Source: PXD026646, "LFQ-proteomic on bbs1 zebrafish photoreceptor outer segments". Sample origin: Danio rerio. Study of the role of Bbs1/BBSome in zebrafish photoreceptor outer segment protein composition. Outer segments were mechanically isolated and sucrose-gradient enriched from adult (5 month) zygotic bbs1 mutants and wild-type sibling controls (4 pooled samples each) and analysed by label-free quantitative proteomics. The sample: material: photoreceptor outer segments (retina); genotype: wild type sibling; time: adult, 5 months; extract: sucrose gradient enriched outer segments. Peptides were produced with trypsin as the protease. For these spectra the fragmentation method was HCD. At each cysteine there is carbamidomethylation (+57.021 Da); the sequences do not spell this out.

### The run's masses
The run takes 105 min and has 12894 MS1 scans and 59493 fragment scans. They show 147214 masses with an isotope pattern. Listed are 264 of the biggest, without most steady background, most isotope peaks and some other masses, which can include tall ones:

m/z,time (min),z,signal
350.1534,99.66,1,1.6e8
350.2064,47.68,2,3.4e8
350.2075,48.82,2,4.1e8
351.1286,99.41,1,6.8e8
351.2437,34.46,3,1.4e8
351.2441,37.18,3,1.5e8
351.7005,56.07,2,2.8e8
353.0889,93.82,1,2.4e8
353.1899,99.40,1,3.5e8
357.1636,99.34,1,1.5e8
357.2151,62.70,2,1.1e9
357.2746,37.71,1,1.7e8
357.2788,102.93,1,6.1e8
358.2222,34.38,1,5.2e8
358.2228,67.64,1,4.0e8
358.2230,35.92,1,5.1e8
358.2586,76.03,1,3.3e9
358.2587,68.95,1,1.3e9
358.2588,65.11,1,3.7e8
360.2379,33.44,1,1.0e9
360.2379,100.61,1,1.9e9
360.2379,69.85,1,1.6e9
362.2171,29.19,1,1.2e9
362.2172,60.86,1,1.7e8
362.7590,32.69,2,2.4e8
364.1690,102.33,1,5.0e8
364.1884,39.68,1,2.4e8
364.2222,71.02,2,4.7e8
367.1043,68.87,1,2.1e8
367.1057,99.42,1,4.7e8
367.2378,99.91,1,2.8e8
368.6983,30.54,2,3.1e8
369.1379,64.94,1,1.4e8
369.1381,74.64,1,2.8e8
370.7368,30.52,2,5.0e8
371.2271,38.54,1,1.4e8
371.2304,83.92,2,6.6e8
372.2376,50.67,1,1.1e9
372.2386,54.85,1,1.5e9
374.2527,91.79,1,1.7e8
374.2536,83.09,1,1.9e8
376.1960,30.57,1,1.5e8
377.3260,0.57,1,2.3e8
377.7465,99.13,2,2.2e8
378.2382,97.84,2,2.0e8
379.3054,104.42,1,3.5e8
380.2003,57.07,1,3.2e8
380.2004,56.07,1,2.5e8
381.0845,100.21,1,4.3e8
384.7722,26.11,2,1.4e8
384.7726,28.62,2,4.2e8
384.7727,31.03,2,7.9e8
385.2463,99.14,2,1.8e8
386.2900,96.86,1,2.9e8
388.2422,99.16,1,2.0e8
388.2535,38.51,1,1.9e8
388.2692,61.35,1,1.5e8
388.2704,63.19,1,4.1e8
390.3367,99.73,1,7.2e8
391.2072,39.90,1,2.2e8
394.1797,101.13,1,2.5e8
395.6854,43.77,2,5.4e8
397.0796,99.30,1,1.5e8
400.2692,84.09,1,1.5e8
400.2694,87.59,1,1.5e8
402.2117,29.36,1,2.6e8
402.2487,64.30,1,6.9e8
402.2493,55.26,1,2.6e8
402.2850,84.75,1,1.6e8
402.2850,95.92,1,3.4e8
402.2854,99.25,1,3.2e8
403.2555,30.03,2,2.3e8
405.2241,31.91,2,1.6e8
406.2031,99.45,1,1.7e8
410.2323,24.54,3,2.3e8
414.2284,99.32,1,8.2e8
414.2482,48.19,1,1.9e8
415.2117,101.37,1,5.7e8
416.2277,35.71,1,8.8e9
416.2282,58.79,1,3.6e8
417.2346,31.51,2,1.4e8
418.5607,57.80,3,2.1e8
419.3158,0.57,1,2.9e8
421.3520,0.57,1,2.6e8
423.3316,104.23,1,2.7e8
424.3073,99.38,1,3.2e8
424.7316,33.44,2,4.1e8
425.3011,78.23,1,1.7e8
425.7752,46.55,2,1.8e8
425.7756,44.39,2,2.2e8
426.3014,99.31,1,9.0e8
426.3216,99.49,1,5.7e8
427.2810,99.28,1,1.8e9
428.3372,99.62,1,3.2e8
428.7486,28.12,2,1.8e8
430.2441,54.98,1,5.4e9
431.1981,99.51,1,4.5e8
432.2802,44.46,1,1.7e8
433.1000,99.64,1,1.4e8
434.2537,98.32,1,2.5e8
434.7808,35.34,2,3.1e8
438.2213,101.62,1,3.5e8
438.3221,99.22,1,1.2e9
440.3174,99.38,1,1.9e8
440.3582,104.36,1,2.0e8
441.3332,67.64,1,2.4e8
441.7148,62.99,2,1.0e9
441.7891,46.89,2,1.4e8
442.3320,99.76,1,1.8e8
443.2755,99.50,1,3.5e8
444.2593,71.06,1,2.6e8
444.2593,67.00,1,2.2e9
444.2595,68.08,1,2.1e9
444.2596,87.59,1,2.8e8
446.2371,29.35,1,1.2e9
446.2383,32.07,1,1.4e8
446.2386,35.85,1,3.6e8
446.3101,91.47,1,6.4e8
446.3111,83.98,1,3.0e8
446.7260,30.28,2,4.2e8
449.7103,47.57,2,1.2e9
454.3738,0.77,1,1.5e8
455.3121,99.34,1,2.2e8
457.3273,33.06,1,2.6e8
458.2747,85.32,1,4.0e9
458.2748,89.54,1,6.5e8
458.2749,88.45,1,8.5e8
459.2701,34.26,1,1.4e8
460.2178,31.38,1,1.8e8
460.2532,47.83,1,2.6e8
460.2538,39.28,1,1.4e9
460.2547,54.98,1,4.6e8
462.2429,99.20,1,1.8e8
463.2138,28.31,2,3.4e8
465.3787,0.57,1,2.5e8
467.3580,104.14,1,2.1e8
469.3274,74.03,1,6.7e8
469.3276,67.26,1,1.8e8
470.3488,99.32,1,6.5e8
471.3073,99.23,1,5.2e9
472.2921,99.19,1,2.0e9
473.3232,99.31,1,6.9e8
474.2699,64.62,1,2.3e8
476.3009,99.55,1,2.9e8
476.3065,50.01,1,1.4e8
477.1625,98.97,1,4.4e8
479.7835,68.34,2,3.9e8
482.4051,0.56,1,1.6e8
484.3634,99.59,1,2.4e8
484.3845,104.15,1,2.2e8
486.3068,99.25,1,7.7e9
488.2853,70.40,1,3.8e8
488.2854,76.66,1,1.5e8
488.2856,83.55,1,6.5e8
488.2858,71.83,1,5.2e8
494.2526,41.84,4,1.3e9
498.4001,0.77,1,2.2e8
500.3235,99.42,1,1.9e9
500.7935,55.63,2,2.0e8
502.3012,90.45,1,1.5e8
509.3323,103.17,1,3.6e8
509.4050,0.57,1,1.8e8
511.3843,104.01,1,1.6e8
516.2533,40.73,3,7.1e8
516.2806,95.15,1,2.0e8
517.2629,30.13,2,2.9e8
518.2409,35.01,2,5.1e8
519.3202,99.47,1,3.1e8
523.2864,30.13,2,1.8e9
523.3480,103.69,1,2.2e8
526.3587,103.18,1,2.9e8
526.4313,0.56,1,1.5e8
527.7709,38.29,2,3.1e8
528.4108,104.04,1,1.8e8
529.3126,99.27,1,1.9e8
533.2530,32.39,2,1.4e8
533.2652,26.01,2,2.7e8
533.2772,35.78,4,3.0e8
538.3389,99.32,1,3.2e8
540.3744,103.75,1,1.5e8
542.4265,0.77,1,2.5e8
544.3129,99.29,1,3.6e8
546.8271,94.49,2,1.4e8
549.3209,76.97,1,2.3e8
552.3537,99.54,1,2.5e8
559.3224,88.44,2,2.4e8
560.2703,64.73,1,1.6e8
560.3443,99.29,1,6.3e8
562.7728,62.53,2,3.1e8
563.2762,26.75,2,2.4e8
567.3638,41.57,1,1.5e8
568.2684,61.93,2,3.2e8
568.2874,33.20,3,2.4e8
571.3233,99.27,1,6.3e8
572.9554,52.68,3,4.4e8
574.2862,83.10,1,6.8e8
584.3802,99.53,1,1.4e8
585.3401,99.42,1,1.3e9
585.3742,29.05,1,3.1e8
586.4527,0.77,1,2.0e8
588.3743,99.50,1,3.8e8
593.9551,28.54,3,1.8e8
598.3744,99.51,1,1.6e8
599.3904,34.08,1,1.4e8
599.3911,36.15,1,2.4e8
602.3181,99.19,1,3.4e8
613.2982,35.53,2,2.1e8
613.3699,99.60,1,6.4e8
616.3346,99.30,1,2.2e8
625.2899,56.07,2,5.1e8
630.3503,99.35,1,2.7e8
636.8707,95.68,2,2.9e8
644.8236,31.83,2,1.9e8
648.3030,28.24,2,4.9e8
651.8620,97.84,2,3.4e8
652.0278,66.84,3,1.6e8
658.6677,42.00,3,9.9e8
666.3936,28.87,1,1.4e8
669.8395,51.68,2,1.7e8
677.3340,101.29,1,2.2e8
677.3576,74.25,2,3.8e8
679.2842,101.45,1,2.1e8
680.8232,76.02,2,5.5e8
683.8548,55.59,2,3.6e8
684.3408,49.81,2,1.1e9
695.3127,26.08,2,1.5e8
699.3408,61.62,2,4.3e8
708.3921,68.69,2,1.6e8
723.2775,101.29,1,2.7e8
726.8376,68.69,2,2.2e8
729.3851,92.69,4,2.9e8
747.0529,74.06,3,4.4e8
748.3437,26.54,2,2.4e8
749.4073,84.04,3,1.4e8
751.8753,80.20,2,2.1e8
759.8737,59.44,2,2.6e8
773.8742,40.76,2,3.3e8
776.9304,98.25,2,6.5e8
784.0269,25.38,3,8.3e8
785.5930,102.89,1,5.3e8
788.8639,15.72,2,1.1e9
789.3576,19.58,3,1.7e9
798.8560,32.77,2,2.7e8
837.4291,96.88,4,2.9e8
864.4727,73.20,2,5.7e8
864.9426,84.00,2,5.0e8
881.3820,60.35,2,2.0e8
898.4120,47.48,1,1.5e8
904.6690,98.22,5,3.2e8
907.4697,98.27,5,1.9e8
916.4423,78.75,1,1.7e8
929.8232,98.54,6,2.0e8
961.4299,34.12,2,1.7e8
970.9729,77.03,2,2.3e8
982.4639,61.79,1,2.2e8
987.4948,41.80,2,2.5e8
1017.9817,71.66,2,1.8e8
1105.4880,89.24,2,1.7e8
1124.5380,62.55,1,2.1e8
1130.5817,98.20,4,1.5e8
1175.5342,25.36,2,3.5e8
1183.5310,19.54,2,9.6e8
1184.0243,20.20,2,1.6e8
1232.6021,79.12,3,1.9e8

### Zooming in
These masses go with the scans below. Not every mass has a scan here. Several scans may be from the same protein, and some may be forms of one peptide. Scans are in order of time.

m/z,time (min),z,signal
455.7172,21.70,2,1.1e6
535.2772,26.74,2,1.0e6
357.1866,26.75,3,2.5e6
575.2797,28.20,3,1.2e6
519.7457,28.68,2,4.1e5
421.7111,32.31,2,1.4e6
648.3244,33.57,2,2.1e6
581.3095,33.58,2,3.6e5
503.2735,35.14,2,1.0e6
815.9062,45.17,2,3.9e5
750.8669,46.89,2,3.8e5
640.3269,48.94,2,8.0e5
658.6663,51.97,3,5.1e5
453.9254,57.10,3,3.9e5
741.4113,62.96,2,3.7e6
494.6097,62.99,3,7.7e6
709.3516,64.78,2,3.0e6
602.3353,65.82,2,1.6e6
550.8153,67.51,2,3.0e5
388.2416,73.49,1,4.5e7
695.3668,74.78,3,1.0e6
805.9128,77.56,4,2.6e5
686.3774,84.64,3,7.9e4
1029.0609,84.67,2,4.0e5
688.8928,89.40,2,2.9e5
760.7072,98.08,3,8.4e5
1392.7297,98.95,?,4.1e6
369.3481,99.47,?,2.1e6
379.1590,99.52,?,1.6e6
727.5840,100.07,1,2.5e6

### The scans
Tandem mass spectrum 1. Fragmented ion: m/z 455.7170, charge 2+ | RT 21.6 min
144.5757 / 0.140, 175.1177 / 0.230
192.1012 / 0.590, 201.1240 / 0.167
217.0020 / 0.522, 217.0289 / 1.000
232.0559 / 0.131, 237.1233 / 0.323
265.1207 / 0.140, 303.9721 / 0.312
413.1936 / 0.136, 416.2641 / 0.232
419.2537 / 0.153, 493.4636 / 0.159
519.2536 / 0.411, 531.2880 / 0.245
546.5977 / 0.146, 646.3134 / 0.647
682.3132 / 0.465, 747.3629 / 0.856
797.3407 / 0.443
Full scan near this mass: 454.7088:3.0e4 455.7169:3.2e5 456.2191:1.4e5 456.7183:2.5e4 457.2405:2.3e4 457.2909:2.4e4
Top hit: YTDDQLR
How sure: 95%
Lower-ranked matches: none found
Explained peaks:
175.1177	y1
416.2641	y3
531.2880	y4
646.3134	y5
747.3629	y6
265.1207	b2
237.1233	a2

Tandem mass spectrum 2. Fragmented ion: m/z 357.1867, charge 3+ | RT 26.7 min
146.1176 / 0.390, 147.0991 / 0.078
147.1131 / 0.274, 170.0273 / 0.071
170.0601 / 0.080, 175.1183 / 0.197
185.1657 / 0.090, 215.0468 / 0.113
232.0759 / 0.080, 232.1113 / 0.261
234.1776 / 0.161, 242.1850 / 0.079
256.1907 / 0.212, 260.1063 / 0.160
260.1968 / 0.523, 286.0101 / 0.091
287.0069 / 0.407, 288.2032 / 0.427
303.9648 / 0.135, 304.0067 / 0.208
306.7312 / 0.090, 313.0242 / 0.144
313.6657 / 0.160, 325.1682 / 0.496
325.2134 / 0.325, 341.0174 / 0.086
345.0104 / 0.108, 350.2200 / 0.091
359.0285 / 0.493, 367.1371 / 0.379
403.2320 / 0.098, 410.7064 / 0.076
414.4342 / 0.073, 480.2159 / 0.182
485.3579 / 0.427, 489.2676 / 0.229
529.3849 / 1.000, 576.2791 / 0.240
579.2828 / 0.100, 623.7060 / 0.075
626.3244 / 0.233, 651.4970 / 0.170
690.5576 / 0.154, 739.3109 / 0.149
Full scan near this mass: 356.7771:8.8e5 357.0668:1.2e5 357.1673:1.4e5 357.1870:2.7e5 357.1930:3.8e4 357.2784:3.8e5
Top hit: ACVIHGGDLK
How sure: 99%
Lower-ranked matches: none found
Explained peaks:
147.1131	y1
260.1968	y2
489.2676	y5
626.3244	y6
313.6657	y6^2
232.0759	b2
242.1850	y2-H2O

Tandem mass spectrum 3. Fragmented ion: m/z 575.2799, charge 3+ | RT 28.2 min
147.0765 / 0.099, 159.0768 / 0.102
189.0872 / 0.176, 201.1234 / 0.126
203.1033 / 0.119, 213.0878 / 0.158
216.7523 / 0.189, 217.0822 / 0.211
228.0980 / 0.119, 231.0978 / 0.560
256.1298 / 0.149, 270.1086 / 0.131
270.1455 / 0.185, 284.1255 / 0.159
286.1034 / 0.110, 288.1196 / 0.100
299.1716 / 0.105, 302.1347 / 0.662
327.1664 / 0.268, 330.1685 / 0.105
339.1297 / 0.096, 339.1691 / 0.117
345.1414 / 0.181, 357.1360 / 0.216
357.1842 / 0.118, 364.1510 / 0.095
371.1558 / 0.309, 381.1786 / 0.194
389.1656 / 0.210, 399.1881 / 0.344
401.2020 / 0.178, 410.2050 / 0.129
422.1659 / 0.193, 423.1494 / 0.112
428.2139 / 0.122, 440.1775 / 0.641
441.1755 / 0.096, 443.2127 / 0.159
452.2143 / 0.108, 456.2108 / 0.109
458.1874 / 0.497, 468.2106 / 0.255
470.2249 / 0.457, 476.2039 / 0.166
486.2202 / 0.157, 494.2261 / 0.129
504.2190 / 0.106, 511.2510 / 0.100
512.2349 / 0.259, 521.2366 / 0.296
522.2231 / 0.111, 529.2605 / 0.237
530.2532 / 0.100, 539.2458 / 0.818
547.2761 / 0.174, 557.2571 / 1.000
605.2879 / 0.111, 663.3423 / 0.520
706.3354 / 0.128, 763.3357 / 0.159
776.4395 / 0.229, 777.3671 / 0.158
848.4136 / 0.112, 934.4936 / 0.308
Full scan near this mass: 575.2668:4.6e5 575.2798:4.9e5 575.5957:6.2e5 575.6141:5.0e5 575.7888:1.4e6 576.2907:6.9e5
Top hit: GREQYELAATSEQGGK
How sure: 65%
Lower-ranked matches: none found
Explained peaks:
605.2879	y6
706.3354	y7
777.3671	y8
848.4136	y9
763.3357	b6

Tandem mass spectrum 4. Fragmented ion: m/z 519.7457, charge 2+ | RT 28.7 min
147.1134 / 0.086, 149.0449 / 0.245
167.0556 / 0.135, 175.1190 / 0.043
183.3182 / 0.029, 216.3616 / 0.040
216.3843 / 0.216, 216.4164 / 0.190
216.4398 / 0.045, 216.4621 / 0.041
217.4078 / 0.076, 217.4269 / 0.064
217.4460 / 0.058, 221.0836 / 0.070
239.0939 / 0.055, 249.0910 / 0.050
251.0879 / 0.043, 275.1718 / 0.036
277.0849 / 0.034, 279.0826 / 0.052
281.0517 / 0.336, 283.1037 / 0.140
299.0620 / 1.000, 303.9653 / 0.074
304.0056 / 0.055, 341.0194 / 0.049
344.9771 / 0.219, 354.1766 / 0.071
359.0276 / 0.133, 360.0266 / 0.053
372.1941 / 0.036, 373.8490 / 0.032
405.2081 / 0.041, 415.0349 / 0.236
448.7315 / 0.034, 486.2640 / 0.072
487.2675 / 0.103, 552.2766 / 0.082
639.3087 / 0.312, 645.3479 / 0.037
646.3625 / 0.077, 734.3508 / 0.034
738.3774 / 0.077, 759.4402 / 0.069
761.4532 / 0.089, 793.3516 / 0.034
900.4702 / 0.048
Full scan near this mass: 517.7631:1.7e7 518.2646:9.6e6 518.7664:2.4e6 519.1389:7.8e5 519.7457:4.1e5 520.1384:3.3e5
Top hit: EGNVSFTER
How sure: 90%
Lower-ranked matches: none found
Explained peaks:
175.1190	y1
405.2081	y3
552.2766	y4
639.3087	y5
738.3774	y6
283.1037	b3-H2O

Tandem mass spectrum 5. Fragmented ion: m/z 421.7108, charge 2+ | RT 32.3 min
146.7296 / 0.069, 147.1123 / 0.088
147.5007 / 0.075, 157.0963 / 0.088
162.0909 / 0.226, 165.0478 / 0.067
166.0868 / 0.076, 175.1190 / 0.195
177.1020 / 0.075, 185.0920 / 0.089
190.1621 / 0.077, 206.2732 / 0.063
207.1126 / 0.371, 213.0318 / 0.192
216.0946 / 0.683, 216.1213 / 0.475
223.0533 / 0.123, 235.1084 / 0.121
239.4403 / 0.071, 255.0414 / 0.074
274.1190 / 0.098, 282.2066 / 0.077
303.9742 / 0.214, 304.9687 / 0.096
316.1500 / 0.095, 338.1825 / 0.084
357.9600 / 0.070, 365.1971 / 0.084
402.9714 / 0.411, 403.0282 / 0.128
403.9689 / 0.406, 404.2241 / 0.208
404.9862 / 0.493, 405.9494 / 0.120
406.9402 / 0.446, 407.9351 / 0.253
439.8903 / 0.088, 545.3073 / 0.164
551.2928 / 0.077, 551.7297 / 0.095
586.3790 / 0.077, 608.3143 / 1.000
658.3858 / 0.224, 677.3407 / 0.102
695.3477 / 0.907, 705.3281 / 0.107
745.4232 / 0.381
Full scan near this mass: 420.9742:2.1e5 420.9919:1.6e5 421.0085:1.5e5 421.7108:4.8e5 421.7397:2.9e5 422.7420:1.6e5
Top hit: FSGFTQR
How sure: 98%
Lower-ranked matches: none found
Explained peaks:
175.1190	y1
404.2241	y3
551.2928	y4
608.3143	y5
695.3477	y6
235.1084	b2
677.3407	y6-H2O
274.1190	b3-H2O
207.1126	a2

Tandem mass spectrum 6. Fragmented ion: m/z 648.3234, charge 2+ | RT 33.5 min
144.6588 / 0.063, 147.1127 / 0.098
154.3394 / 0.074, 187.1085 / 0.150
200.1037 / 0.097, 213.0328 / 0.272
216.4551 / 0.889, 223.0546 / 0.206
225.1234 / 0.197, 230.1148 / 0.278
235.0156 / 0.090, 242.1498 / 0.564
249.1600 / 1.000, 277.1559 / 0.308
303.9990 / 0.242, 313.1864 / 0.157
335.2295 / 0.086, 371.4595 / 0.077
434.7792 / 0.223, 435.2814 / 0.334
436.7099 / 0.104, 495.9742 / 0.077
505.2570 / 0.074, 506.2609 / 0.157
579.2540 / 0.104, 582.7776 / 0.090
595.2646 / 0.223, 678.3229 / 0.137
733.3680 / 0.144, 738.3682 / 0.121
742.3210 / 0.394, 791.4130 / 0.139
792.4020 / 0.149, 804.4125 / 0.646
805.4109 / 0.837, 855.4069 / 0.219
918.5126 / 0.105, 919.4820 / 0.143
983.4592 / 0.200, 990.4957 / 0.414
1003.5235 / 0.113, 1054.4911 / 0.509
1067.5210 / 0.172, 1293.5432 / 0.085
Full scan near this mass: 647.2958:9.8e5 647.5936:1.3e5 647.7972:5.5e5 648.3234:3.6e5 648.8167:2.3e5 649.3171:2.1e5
Top hit: LQAQIYQM(+15.99)ER
How sure: 99%
Lower-ranked matches: none found
Explained peaks:
579.2540	y4
742.3210	y5
855.4069	y6
983.4592	y7
1054.4911	y8
242.1498	b2
313.1864	b3
678.3229	y5-CH4SO
990.4957	y8-CH4SO
582.7776	y9-H2O^2
225.1234	b2-NH3

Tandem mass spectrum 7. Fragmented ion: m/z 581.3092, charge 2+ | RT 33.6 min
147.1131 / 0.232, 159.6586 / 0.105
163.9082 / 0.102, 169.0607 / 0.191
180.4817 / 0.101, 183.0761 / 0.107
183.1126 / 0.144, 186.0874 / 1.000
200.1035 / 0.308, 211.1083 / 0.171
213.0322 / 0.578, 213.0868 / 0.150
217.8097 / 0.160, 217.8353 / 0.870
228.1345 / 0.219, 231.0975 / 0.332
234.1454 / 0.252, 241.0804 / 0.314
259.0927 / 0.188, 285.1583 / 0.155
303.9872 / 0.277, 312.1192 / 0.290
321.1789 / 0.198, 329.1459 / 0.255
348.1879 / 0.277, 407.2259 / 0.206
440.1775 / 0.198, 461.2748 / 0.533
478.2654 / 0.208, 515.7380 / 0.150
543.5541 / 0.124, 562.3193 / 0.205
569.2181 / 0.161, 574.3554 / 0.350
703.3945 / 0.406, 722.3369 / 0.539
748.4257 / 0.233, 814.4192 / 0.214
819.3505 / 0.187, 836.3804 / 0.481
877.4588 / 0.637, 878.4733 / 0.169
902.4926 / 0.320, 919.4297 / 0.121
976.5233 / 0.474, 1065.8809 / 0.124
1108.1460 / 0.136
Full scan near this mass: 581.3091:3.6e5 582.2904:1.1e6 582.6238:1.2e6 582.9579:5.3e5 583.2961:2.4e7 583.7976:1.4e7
Top hit: GQVESVLQSSK
How sure: 99%
Lower-ranked matches: none found
Explained peaks:
147.1131	y1
234.1454	y2
321.1789	y3
562.3193	y5
748.4257	y7
877.4588	y8
976.5233	y9
186.0874	b2
285.1583	b3
169.0607	b2-NH3
Probable second peptide in the scan: EEAQEILNSK (2+, m/z 580.79): b2 259.0927, y3 348.1879, y4 461.2748, y5 574.3554, y8 902.4926

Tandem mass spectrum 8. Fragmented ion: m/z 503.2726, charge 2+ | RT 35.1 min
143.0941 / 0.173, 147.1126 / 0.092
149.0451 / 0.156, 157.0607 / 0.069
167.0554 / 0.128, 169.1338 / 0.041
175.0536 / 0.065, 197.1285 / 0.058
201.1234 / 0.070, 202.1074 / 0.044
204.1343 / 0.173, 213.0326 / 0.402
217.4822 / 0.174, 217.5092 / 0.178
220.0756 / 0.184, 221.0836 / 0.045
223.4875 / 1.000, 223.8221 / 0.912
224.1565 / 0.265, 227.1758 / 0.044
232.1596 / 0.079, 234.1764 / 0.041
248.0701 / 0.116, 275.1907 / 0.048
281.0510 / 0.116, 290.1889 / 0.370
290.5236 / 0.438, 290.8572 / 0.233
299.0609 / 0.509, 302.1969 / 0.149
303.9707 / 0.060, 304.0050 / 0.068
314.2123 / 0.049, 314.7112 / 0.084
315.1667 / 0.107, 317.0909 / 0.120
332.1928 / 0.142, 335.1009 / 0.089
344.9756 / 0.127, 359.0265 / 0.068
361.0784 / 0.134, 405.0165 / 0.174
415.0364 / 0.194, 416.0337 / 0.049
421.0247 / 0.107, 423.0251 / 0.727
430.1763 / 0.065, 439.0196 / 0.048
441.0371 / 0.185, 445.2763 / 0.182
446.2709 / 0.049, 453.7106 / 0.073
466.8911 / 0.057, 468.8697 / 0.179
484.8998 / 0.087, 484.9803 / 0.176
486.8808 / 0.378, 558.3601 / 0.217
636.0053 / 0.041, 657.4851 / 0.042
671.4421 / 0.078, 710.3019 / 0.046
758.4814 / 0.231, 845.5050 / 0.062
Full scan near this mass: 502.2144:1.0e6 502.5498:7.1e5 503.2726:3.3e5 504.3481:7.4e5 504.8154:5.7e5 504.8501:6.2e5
Top hit: CSSILIQGK
How sure: 99%
Lower-ranked matches: none found
Explained peaks:
147.1126	y1
204.1343	y2
332.1928	y3
445.2763	y4
558.3601	y5
671.4421	y6
758.4814	y7
845.5050	y8
248.0701	b2
335.1009	b3
315.1667	y3-NH3
317.0909	b3-H2O
430.1763	b4-H2O
220.0756	a2

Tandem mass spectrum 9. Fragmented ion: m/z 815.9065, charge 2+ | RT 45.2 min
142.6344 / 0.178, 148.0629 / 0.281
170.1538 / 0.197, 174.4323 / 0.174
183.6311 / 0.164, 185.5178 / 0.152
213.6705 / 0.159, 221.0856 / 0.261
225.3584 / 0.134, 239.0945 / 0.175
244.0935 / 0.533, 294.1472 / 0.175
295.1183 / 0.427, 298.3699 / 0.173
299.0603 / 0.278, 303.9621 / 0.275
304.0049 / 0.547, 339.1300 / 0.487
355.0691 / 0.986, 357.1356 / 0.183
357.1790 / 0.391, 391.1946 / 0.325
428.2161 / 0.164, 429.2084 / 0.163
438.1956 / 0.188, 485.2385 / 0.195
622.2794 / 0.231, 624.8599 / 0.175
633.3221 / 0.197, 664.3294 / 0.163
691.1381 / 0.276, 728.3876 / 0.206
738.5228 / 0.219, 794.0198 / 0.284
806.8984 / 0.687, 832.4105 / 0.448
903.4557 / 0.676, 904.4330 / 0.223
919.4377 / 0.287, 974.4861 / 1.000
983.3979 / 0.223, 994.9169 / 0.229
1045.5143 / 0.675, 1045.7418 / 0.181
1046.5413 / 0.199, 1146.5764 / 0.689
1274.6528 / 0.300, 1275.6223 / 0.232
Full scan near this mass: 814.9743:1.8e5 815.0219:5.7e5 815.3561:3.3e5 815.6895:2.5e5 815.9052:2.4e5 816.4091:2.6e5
Top hit: QDLQTAAAAQEISER
How sure: 99%
Lower-ranked matches: none found
Explained peaks:
391.1946	y3
633.3221	y5
832.4105	y7
903.4557	y8
974.4861	y9
1045.5143	y10
1146.5764	y11
1274.6528	y12
244.0935	b2
357.1790	b3
485.2385	b4
806.8984	precursor-H2O^2

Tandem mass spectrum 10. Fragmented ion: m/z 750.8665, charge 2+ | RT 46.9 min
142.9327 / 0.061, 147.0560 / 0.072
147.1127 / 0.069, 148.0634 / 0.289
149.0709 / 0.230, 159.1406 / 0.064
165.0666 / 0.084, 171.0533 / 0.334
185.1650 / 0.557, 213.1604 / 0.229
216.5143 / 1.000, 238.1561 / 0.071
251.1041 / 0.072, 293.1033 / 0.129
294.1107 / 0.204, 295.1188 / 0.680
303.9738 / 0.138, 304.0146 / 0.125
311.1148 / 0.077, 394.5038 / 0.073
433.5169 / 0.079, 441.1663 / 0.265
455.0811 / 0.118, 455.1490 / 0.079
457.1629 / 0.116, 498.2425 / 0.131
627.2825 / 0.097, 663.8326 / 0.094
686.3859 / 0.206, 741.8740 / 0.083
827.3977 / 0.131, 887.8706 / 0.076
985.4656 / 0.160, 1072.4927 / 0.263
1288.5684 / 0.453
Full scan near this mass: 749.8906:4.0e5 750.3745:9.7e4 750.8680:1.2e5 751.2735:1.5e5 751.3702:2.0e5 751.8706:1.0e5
Top hit: LVSESSATVEYMGK
How sure: 99%
Lower-ranked matches: none found
Explained peaks:
147.1127	y1
498.2425	y4
627.2825	y5
827.3977	y7
985.4656	y9
1072.4927	y10
1288.5684	y12
213.1604	b2
185.1650	a2

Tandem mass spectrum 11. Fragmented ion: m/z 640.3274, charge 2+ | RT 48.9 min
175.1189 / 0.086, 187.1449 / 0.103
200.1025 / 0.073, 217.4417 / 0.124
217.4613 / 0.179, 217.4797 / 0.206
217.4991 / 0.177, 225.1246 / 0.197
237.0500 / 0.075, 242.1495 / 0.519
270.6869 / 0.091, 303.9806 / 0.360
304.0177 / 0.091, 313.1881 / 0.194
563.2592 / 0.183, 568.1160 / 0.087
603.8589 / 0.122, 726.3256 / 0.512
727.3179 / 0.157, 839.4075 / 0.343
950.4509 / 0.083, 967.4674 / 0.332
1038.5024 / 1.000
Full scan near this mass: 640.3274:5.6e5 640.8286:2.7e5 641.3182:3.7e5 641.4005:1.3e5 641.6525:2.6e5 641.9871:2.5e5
Relative to scan 6, the neutral mass is about 15.99 Da lighter. The peaks in common include that scan's b2 and b3. Moved by the same mass: that scan's y4 to 563.2592, y5 to 726.3256, y6 to 839.4075, y7 to 967.4674, y8 to 1038.5024.
Top hit: LQAQIYQMER
How sure: 99%
Lower-ranked matches: none found
Explained peaks:
175.1189	y1
563.2592	y4
726.3256	y5
839.4075	y6
967.4674	y7
1038.5024	y8
242.1495	b2
313.1881	b3
225.1246	b2-NH3
200.1025	int(QA)

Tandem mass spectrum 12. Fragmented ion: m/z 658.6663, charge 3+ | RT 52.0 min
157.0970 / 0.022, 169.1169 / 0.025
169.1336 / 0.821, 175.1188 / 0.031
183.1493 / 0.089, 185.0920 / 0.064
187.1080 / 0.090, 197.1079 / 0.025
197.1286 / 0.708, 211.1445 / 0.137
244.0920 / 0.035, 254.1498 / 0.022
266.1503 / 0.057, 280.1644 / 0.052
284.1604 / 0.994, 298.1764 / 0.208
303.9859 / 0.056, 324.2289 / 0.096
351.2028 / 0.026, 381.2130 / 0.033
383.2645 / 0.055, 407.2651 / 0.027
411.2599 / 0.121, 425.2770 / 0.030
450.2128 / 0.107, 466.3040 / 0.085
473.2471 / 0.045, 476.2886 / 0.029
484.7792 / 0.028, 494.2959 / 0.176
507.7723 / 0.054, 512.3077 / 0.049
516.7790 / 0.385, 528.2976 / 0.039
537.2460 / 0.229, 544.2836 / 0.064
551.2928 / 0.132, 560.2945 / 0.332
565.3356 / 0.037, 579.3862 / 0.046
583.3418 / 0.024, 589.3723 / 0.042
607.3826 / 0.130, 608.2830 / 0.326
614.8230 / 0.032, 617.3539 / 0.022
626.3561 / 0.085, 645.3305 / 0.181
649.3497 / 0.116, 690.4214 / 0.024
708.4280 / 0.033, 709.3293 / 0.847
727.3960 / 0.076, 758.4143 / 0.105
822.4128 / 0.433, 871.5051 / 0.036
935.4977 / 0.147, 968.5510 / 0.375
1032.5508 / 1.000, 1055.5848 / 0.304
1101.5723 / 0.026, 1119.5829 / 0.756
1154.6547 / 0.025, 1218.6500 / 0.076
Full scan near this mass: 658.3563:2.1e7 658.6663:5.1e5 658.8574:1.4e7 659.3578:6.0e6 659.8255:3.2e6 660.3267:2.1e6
Top hit: no reliable match

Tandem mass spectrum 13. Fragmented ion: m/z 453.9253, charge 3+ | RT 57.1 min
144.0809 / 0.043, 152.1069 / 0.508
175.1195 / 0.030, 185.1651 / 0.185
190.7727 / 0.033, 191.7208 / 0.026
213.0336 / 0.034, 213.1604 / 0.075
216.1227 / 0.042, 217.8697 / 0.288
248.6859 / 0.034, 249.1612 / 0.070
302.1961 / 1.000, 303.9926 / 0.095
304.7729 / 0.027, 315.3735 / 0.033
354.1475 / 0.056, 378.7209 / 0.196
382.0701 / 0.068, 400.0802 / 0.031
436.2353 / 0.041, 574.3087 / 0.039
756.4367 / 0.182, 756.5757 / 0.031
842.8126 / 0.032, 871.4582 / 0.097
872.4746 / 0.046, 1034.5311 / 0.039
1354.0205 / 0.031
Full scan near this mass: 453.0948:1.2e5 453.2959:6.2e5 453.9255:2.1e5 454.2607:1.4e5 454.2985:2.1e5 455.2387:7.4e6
Top hit: LVIYDPNELKR
How sure: 99%
Lower-ranked matches: none found
Explained peaks:
175.1195	y1
756.4367	y6
378.7209	y6^2
871.4582	y7
436.2353	y7^2
1034.5311	y8
574.3087	y9^2
213.1604	b2
185.1651	a2

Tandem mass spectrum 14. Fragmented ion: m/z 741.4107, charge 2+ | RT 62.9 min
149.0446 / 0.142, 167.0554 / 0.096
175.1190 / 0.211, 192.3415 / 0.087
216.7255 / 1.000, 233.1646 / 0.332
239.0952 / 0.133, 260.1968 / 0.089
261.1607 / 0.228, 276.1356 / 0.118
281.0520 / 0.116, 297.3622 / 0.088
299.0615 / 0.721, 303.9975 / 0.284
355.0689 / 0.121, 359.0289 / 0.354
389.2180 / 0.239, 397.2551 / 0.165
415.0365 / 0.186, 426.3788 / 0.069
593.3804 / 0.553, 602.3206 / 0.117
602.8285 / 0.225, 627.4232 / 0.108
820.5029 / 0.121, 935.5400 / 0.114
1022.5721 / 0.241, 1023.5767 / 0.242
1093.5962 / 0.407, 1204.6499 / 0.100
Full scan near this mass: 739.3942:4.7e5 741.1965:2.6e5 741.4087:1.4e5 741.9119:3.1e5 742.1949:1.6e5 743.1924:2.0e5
Top hit: IFQASDNIPVHLK
How sure: 99%
Lower-ranked matches: none found
Explained peaks:
260.1968	y2
397.2551	y3
593.3804	y5
820.5029	y7
935.5400	y8
1022.5721	y9
1093.5962	y10
261.1607	b2
389.2180	b3
1204.6499	y11-NH3
602.3206	y11-H2O^2
602.8285	y11-NH3^2
233.1646	a2
276.1356	int(FQ)
1023.5767	y9 M+1

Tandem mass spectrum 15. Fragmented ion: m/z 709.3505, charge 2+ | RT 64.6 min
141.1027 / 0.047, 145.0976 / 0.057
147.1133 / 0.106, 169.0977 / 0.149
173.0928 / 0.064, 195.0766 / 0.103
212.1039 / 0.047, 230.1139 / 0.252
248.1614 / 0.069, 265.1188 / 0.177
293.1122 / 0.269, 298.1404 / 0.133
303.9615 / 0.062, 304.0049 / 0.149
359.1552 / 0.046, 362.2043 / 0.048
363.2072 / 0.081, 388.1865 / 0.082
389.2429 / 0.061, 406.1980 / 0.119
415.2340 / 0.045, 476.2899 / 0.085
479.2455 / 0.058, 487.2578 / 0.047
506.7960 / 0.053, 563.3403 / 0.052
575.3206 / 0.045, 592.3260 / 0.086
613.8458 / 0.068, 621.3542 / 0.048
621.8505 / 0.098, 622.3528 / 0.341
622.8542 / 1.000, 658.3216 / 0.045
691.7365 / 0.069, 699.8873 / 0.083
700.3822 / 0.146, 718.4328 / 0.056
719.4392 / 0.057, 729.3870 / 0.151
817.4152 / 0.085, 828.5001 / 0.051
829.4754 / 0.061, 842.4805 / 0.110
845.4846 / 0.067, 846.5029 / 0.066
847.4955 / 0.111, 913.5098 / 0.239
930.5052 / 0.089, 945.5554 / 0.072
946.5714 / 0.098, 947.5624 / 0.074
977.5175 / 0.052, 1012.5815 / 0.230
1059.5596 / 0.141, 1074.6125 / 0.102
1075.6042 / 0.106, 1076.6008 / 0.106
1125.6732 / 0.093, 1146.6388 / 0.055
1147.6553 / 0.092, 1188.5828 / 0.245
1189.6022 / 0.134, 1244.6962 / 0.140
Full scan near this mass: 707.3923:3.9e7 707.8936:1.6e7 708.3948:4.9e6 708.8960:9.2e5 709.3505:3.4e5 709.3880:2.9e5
Top hit: TQEELNQWLEK
How sure: 99%
Lower-ranked matches: none found
Explained peaks:
147.1133	y1
389.2429	y3
575.3206	y4
817.4152	y6
930.5052	y7
1059.5596	y8
1188.5828	y9
230.1139	b2
359.1552	b3
212.1039	b2-H2O
Probable second peptide in the scan: EYIVALHLTSSGK (2+, m/z 709.39): b2 293.1122, b3 406.1980, y5 479.2455, y7 729.3870, y9 913.5098, y10 1012.5815

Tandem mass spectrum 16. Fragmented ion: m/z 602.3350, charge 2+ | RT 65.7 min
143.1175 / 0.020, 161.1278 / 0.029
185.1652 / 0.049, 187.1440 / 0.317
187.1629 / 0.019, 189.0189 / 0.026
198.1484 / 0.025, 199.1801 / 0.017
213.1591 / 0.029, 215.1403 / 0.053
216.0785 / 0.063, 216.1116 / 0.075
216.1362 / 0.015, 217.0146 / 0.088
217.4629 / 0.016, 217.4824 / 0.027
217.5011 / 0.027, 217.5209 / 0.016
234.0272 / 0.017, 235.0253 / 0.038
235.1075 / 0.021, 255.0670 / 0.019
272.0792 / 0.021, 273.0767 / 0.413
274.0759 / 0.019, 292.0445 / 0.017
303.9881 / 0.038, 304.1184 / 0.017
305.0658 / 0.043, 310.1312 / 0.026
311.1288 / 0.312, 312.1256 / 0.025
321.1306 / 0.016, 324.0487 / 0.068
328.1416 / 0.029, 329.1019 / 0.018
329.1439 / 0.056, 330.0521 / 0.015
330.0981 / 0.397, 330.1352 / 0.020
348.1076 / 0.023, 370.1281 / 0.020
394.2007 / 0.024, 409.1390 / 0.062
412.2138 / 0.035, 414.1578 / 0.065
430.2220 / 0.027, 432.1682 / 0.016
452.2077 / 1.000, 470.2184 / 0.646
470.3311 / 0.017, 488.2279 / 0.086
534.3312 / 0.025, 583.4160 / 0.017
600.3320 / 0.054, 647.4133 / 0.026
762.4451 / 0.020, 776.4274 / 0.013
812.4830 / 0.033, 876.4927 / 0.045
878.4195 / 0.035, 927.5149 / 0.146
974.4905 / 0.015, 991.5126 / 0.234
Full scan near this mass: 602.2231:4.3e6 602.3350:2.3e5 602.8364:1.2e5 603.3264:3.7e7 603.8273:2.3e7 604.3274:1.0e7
Compared with scan 13, this peptide measures about 156.10 Da lighter. Recurring here: that scan's b2. Moved by the same mass: scan 13's y6 to 600.3320 (y5 here), y8 to 878.4195 (y7 here).
Top hit: LVIYDPNELK
How sure: 85%
Lower-ranked matches: none found
Explained peaks:
600.3320	y5
878.4195	y7
991.5126	y8
213.1591	b2
974.4905	y8-NH3
185.1652	a2

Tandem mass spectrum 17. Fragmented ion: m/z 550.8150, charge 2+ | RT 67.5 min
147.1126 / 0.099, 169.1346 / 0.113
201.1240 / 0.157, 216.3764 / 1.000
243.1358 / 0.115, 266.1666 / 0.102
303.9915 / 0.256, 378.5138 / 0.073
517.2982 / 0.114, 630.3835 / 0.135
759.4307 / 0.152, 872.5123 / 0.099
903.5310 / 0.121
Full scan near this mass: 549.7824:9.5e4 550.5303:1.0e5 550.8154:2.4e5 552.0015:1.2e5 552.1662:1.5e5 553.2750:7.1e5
Top hit: EVLEILQEK
How sure: 98%
Lower-ranked matches: none found
Explained peaks:
147.1126	y1
517.2982	y4
630.3835	y5
759.4307	y6
872.5123	y7
201.1240	a2

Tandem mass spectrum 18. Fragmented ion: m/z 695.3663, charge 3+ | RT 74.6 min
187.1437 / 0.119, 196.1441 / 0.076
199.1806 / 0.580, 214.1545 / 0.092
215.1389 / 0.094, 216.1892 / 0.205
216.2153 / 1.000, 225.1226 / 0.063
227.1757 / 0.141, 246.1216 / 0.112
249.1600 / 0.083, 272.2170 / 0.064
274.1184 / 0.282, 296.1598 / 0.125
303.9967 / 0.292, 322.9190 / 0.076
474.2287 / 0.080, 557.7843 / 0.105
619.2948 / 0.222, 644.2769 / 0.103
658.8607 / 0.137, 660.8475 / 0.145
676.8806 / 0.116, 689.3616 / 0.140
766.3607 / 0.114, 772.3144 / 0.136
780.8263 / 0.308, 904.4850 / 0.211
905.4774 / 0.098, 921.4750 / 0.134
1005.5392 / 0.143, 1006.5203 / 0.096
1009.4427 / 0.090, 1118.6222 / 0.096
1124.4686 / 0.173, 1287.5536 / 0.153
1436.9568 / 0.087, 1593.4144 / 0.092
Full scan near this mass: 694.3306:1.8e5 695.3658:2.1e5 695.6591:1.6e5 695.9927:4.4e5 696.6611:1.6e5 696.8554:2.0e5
Top hit: QLAAEDISHITPTQGFNIK selected as M+1
How sure: 90%
Lower-ranked matches: none found
Explained peaks:
904.4850	y8
1005.5392	y9
1118.6222	y10
921.4750	y17^2
689.3616	b13^2
225.1226	b2-NH3
296.1598	b3-NH3
474.2287	b9-H2O^2
214.1545	a2

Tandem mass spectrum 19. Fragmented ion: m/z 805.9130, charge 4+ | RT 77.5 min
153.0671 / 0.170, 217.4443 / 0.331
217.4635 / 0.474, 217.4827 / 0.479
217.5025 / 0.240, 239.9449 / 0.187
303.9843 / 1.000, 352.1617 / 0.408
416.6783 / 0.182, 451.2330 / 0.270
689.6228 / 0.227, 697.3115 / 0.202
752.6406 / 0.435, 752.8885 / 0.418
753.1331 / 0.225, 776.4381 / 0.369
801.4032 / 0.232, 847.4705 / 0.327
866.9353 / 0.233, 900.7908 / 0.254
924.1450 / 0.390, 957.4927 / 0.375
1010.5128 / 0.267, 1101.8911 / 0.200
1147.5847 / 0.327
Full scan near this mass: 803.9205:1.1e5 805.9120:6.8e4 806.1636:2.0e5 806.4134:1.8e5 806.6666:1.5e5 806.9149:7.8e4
Top hit: VDHVALTATHEETTQVLEVHYAPYVEIR
How sure: 90%
Lower-ranked matches: none found
Explained peaks:
776.4381	y6
847.4705	y7
1010.5128	y8
1147.5847	y9
924.1450	y24^3
352.1617	b3
451.2330	b4
866.9353	b16^2
801.4032	precursor-H2O^4

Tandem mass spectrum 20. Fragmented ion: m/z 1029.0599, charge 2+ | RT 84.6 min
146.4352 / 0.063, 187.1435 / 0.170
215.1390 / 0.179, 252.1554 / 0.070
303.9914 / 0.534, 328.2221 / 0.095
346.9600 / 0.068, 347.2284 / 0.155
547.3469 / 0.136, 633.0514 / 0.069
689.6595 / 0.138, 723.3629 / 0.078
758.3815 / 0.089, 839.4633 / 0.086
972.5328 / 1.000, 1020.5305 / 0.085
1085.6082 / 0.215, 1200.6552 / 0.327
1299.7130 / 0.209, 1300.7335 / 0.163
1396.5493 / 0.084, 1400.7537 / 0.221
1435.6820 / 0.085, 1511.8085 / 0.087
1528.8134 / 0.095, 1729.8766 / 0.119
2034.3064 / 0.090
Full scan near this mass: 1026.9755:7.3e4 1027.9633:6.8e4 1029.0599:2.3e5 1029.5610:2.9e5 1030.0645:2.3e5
Top hit: TILSNQTVDIPDNVTVSLK
How sure: 99%
Lower-ranked matches: none found
Explained peaks:
347.2284	y3
547.3469	y5
972.5328	y9
1085.6082	y10
1200.6552	y11
1299.7130	y12
1400.7537	y13
1528.8134	y14
1729.8766	y16
215.1390	b2
328.2221	b3
1511.8085	y14-NH3
839.4633	b8-H2O
187.1435	a2
1020.5305	precursor-NH3^2

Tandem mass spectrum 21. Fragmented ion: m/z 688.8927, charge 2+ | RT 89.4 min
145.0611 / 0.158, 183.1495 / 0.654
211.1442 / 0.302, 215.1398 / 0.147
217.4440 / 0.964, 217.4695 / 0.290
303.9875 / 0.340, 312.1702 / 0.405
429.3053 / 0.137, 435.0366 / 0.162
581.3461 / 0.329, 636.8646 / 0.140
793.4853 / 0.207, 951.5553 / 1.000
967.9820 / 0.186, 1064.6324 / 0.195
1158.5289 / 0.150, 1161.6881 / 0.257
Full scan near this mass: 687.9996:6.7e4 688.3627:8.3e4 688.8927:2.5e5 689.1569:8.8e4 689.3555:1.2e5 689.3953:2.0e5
Top hit: SGAPISALYGLSLK
How sure: 90%
Lower-ranked matches: none found
Explained peaks:
793.4853	y7
951.5553	y9
1064.6324	y10
1161.6881	y11
581.3461	y11^2
145.0611	b2
636.8646	y13-NH3^2

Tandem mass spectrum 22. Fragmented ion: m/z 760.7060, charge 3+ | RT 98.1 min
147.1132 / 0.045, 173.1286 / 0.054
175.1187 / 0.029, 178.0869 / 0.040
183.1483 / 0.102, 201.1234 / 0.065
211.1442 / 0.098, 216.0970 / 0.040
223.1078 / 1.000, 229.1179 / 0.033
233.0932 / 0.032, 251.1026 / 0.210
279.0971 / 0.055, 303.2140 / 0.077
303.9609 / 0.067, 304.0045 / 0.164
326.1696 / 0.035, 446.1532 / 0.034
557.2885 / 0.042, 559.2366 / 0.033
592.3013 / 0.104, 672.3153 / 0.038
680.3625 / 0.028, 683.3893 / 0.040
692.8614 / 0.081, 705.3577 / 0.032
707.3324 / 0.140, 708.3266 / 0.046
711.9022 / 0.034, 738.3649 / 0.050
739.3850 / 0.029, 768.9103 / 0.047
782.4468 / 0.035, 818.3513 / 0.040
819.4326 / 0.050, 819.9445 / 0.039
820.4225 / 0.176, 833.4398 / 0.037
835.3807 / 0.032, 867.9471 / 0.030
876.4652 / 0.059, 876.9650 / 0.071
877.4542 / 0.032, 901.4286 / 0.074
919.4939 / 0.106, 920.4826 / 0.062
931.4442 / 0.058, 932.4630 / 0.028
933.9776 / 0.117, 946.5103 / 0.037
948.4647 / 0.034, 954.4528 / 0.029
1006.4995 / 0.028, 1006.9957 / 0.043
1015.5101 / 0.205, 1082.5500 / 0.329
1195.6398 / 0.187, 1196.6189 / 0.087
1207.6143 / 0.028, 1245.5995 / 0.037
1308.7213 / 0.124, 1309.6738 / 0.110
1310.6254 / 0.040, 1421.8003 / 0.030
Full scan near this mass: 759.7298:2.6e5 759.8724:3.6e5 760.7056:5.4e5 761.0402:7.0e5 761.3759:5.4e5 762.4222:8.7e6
Top hit: SYYDNTDLLIYVIDSSDRK
How sure: 99%
Lower-ranked matches: none found
Explained peaks:
147.1132	y1
303.2140	y2
592.3013	y5
707.3324	y6
820.4225	y7
919.4939	y8
1082.5500	y9
1195.6398	y10
1308.7213	y11
1421.8003	y12
768.9103	y13^2
819.4326	y14^2
876.4652	y15^2
933.9776	y16^2
1015.5101	y17^2
251.1026	b2
867.9471	y15-NH3^2
1006.4995	y17-H2O^2
1006.9957	y17-NH3^2
233.0932	b2-H2O
223.1078	a2
201.1234	int(DL-CO)
216.0970	int(NT)
229.1179	int(DL)
279.0971	int(YD)
446.1532	int(DNTD)
876.9650	y15^2 M+1

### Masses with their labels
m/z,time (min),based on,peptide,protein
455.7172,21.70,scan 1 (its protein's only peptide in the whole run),YTDDQLR,cngb3.1 (rests on one peptide)
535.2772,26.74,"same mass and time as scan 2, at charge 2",ACVIHGGDLK,atp1a1a.1
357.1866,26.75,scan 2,ACVIHGGDLK,atp1a1a.1
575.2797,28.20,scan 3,GREQYELAATSEQGGK (uncertain),"atp1a1a.1, if the peptide is right"
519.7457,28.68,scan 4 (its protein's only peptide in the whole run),EGNVSFTER,tango2 (rests on one peptide)
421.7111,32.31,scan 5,FSGFTQR,cox7a2l
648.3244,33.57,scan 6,LQAQIYQM(+15.99)ER,chchd3a
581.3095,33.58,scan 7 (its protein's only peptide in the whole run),GQVESVLQSSK,pals1b (rests on one peptide)
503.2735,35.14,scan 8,CSSILIQGK,atp1a1a.1
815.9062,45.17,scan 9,QDLQTAAAAQEISER,ADP-ribosylation factor-like protein 3 (A0AC58JMY0)
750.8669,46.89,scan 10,LVSESSATVEYMGK,cox7a2l
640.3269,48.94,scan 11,LQAQIYQMER,chchd3a
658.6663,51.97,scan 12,unassigned,-
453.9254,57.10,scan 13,LVIYDPNELKR,cadm2a
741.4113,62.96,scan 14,IFQASDNIPVHLK,cox7a2l
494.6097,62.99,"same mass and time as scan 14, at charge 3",IFQASDNIPVHLK,cox7a2l
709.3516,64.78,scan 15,TQEELNQWLEK,chchd3a
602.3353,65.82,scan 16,LVIYDPNELK,cadm2a
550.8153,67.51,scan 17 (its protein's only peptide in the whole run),EVLEILQEK,gclc (rests on one peptide)
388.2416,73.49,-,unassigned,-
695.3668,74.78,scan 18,QLAAEDISHITPTQGFNIK selected as M+1,ADP-ribosylation factor-like protein 3 (A0AC58JMY0)
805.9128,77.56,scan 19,VDHVALTATHEETTQVLEVHYAPYVEIR,cadm2a
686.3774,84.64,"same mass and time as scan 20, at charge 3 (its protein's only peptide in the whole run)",TILSNQTVDIPDNVTVSLK,rpl9 (rests on one peptide)
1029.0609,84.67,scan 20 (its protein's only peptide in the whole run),TILSNQTVDIPDNVTVSLK,rpl9 (rests on one peptide)
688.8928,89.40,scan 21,SGAPISALYGLSLK,dctn4
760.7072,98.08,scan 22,SYYDNTDLLIYVIDSSDRK,ADP-ribosylation factor-like protein 3 (A0AC58JMY0)
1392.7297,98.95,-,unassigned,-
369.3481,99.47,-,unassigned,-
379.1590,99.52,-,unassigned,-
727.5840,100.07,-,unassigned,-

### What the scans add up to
- Scans 2 and 8: 2 peptides of Sodium/potassium-transporting ATPase subunit alpha (atp1a1a.1, Q9DGL6). These scans cover residues 523-531 and 667-676 of its 1028 residues. Scan 3 may belong here too.
- Scans 5, 10 and 14: 3 peptides of Cytochrome c oxidase subunit 7A2-like, mitochondrial (cox7a2l, Q7SXI1). These scans cover residues 5-11, 45-58 and 67-79 of its 115 residues.
- Scans 6, 11 and 15: 2 peptides of Coiled-coil-helix-coiled-coil-helix domain containing 3a isoform X2 (chchd3a, A0A8M3B8X9). These scans cover residues 253-263 and 315-324 of its 429 residues.
- Scans 9, 18 and 22: 3 peptides of ADP-ribosylation factor-like protein 3 (LOC141385701, A0AC58JMY0). These scans cover residues 36-54, 80-98 and 128-142 of its 182 residues.
- Scans 13, 16 and 19: 3 peptides of Cell adhesion molecule 2a (cadm2a, Q6PFK4). These scans cover residues 217-244 and 323-333 of its 405 residues.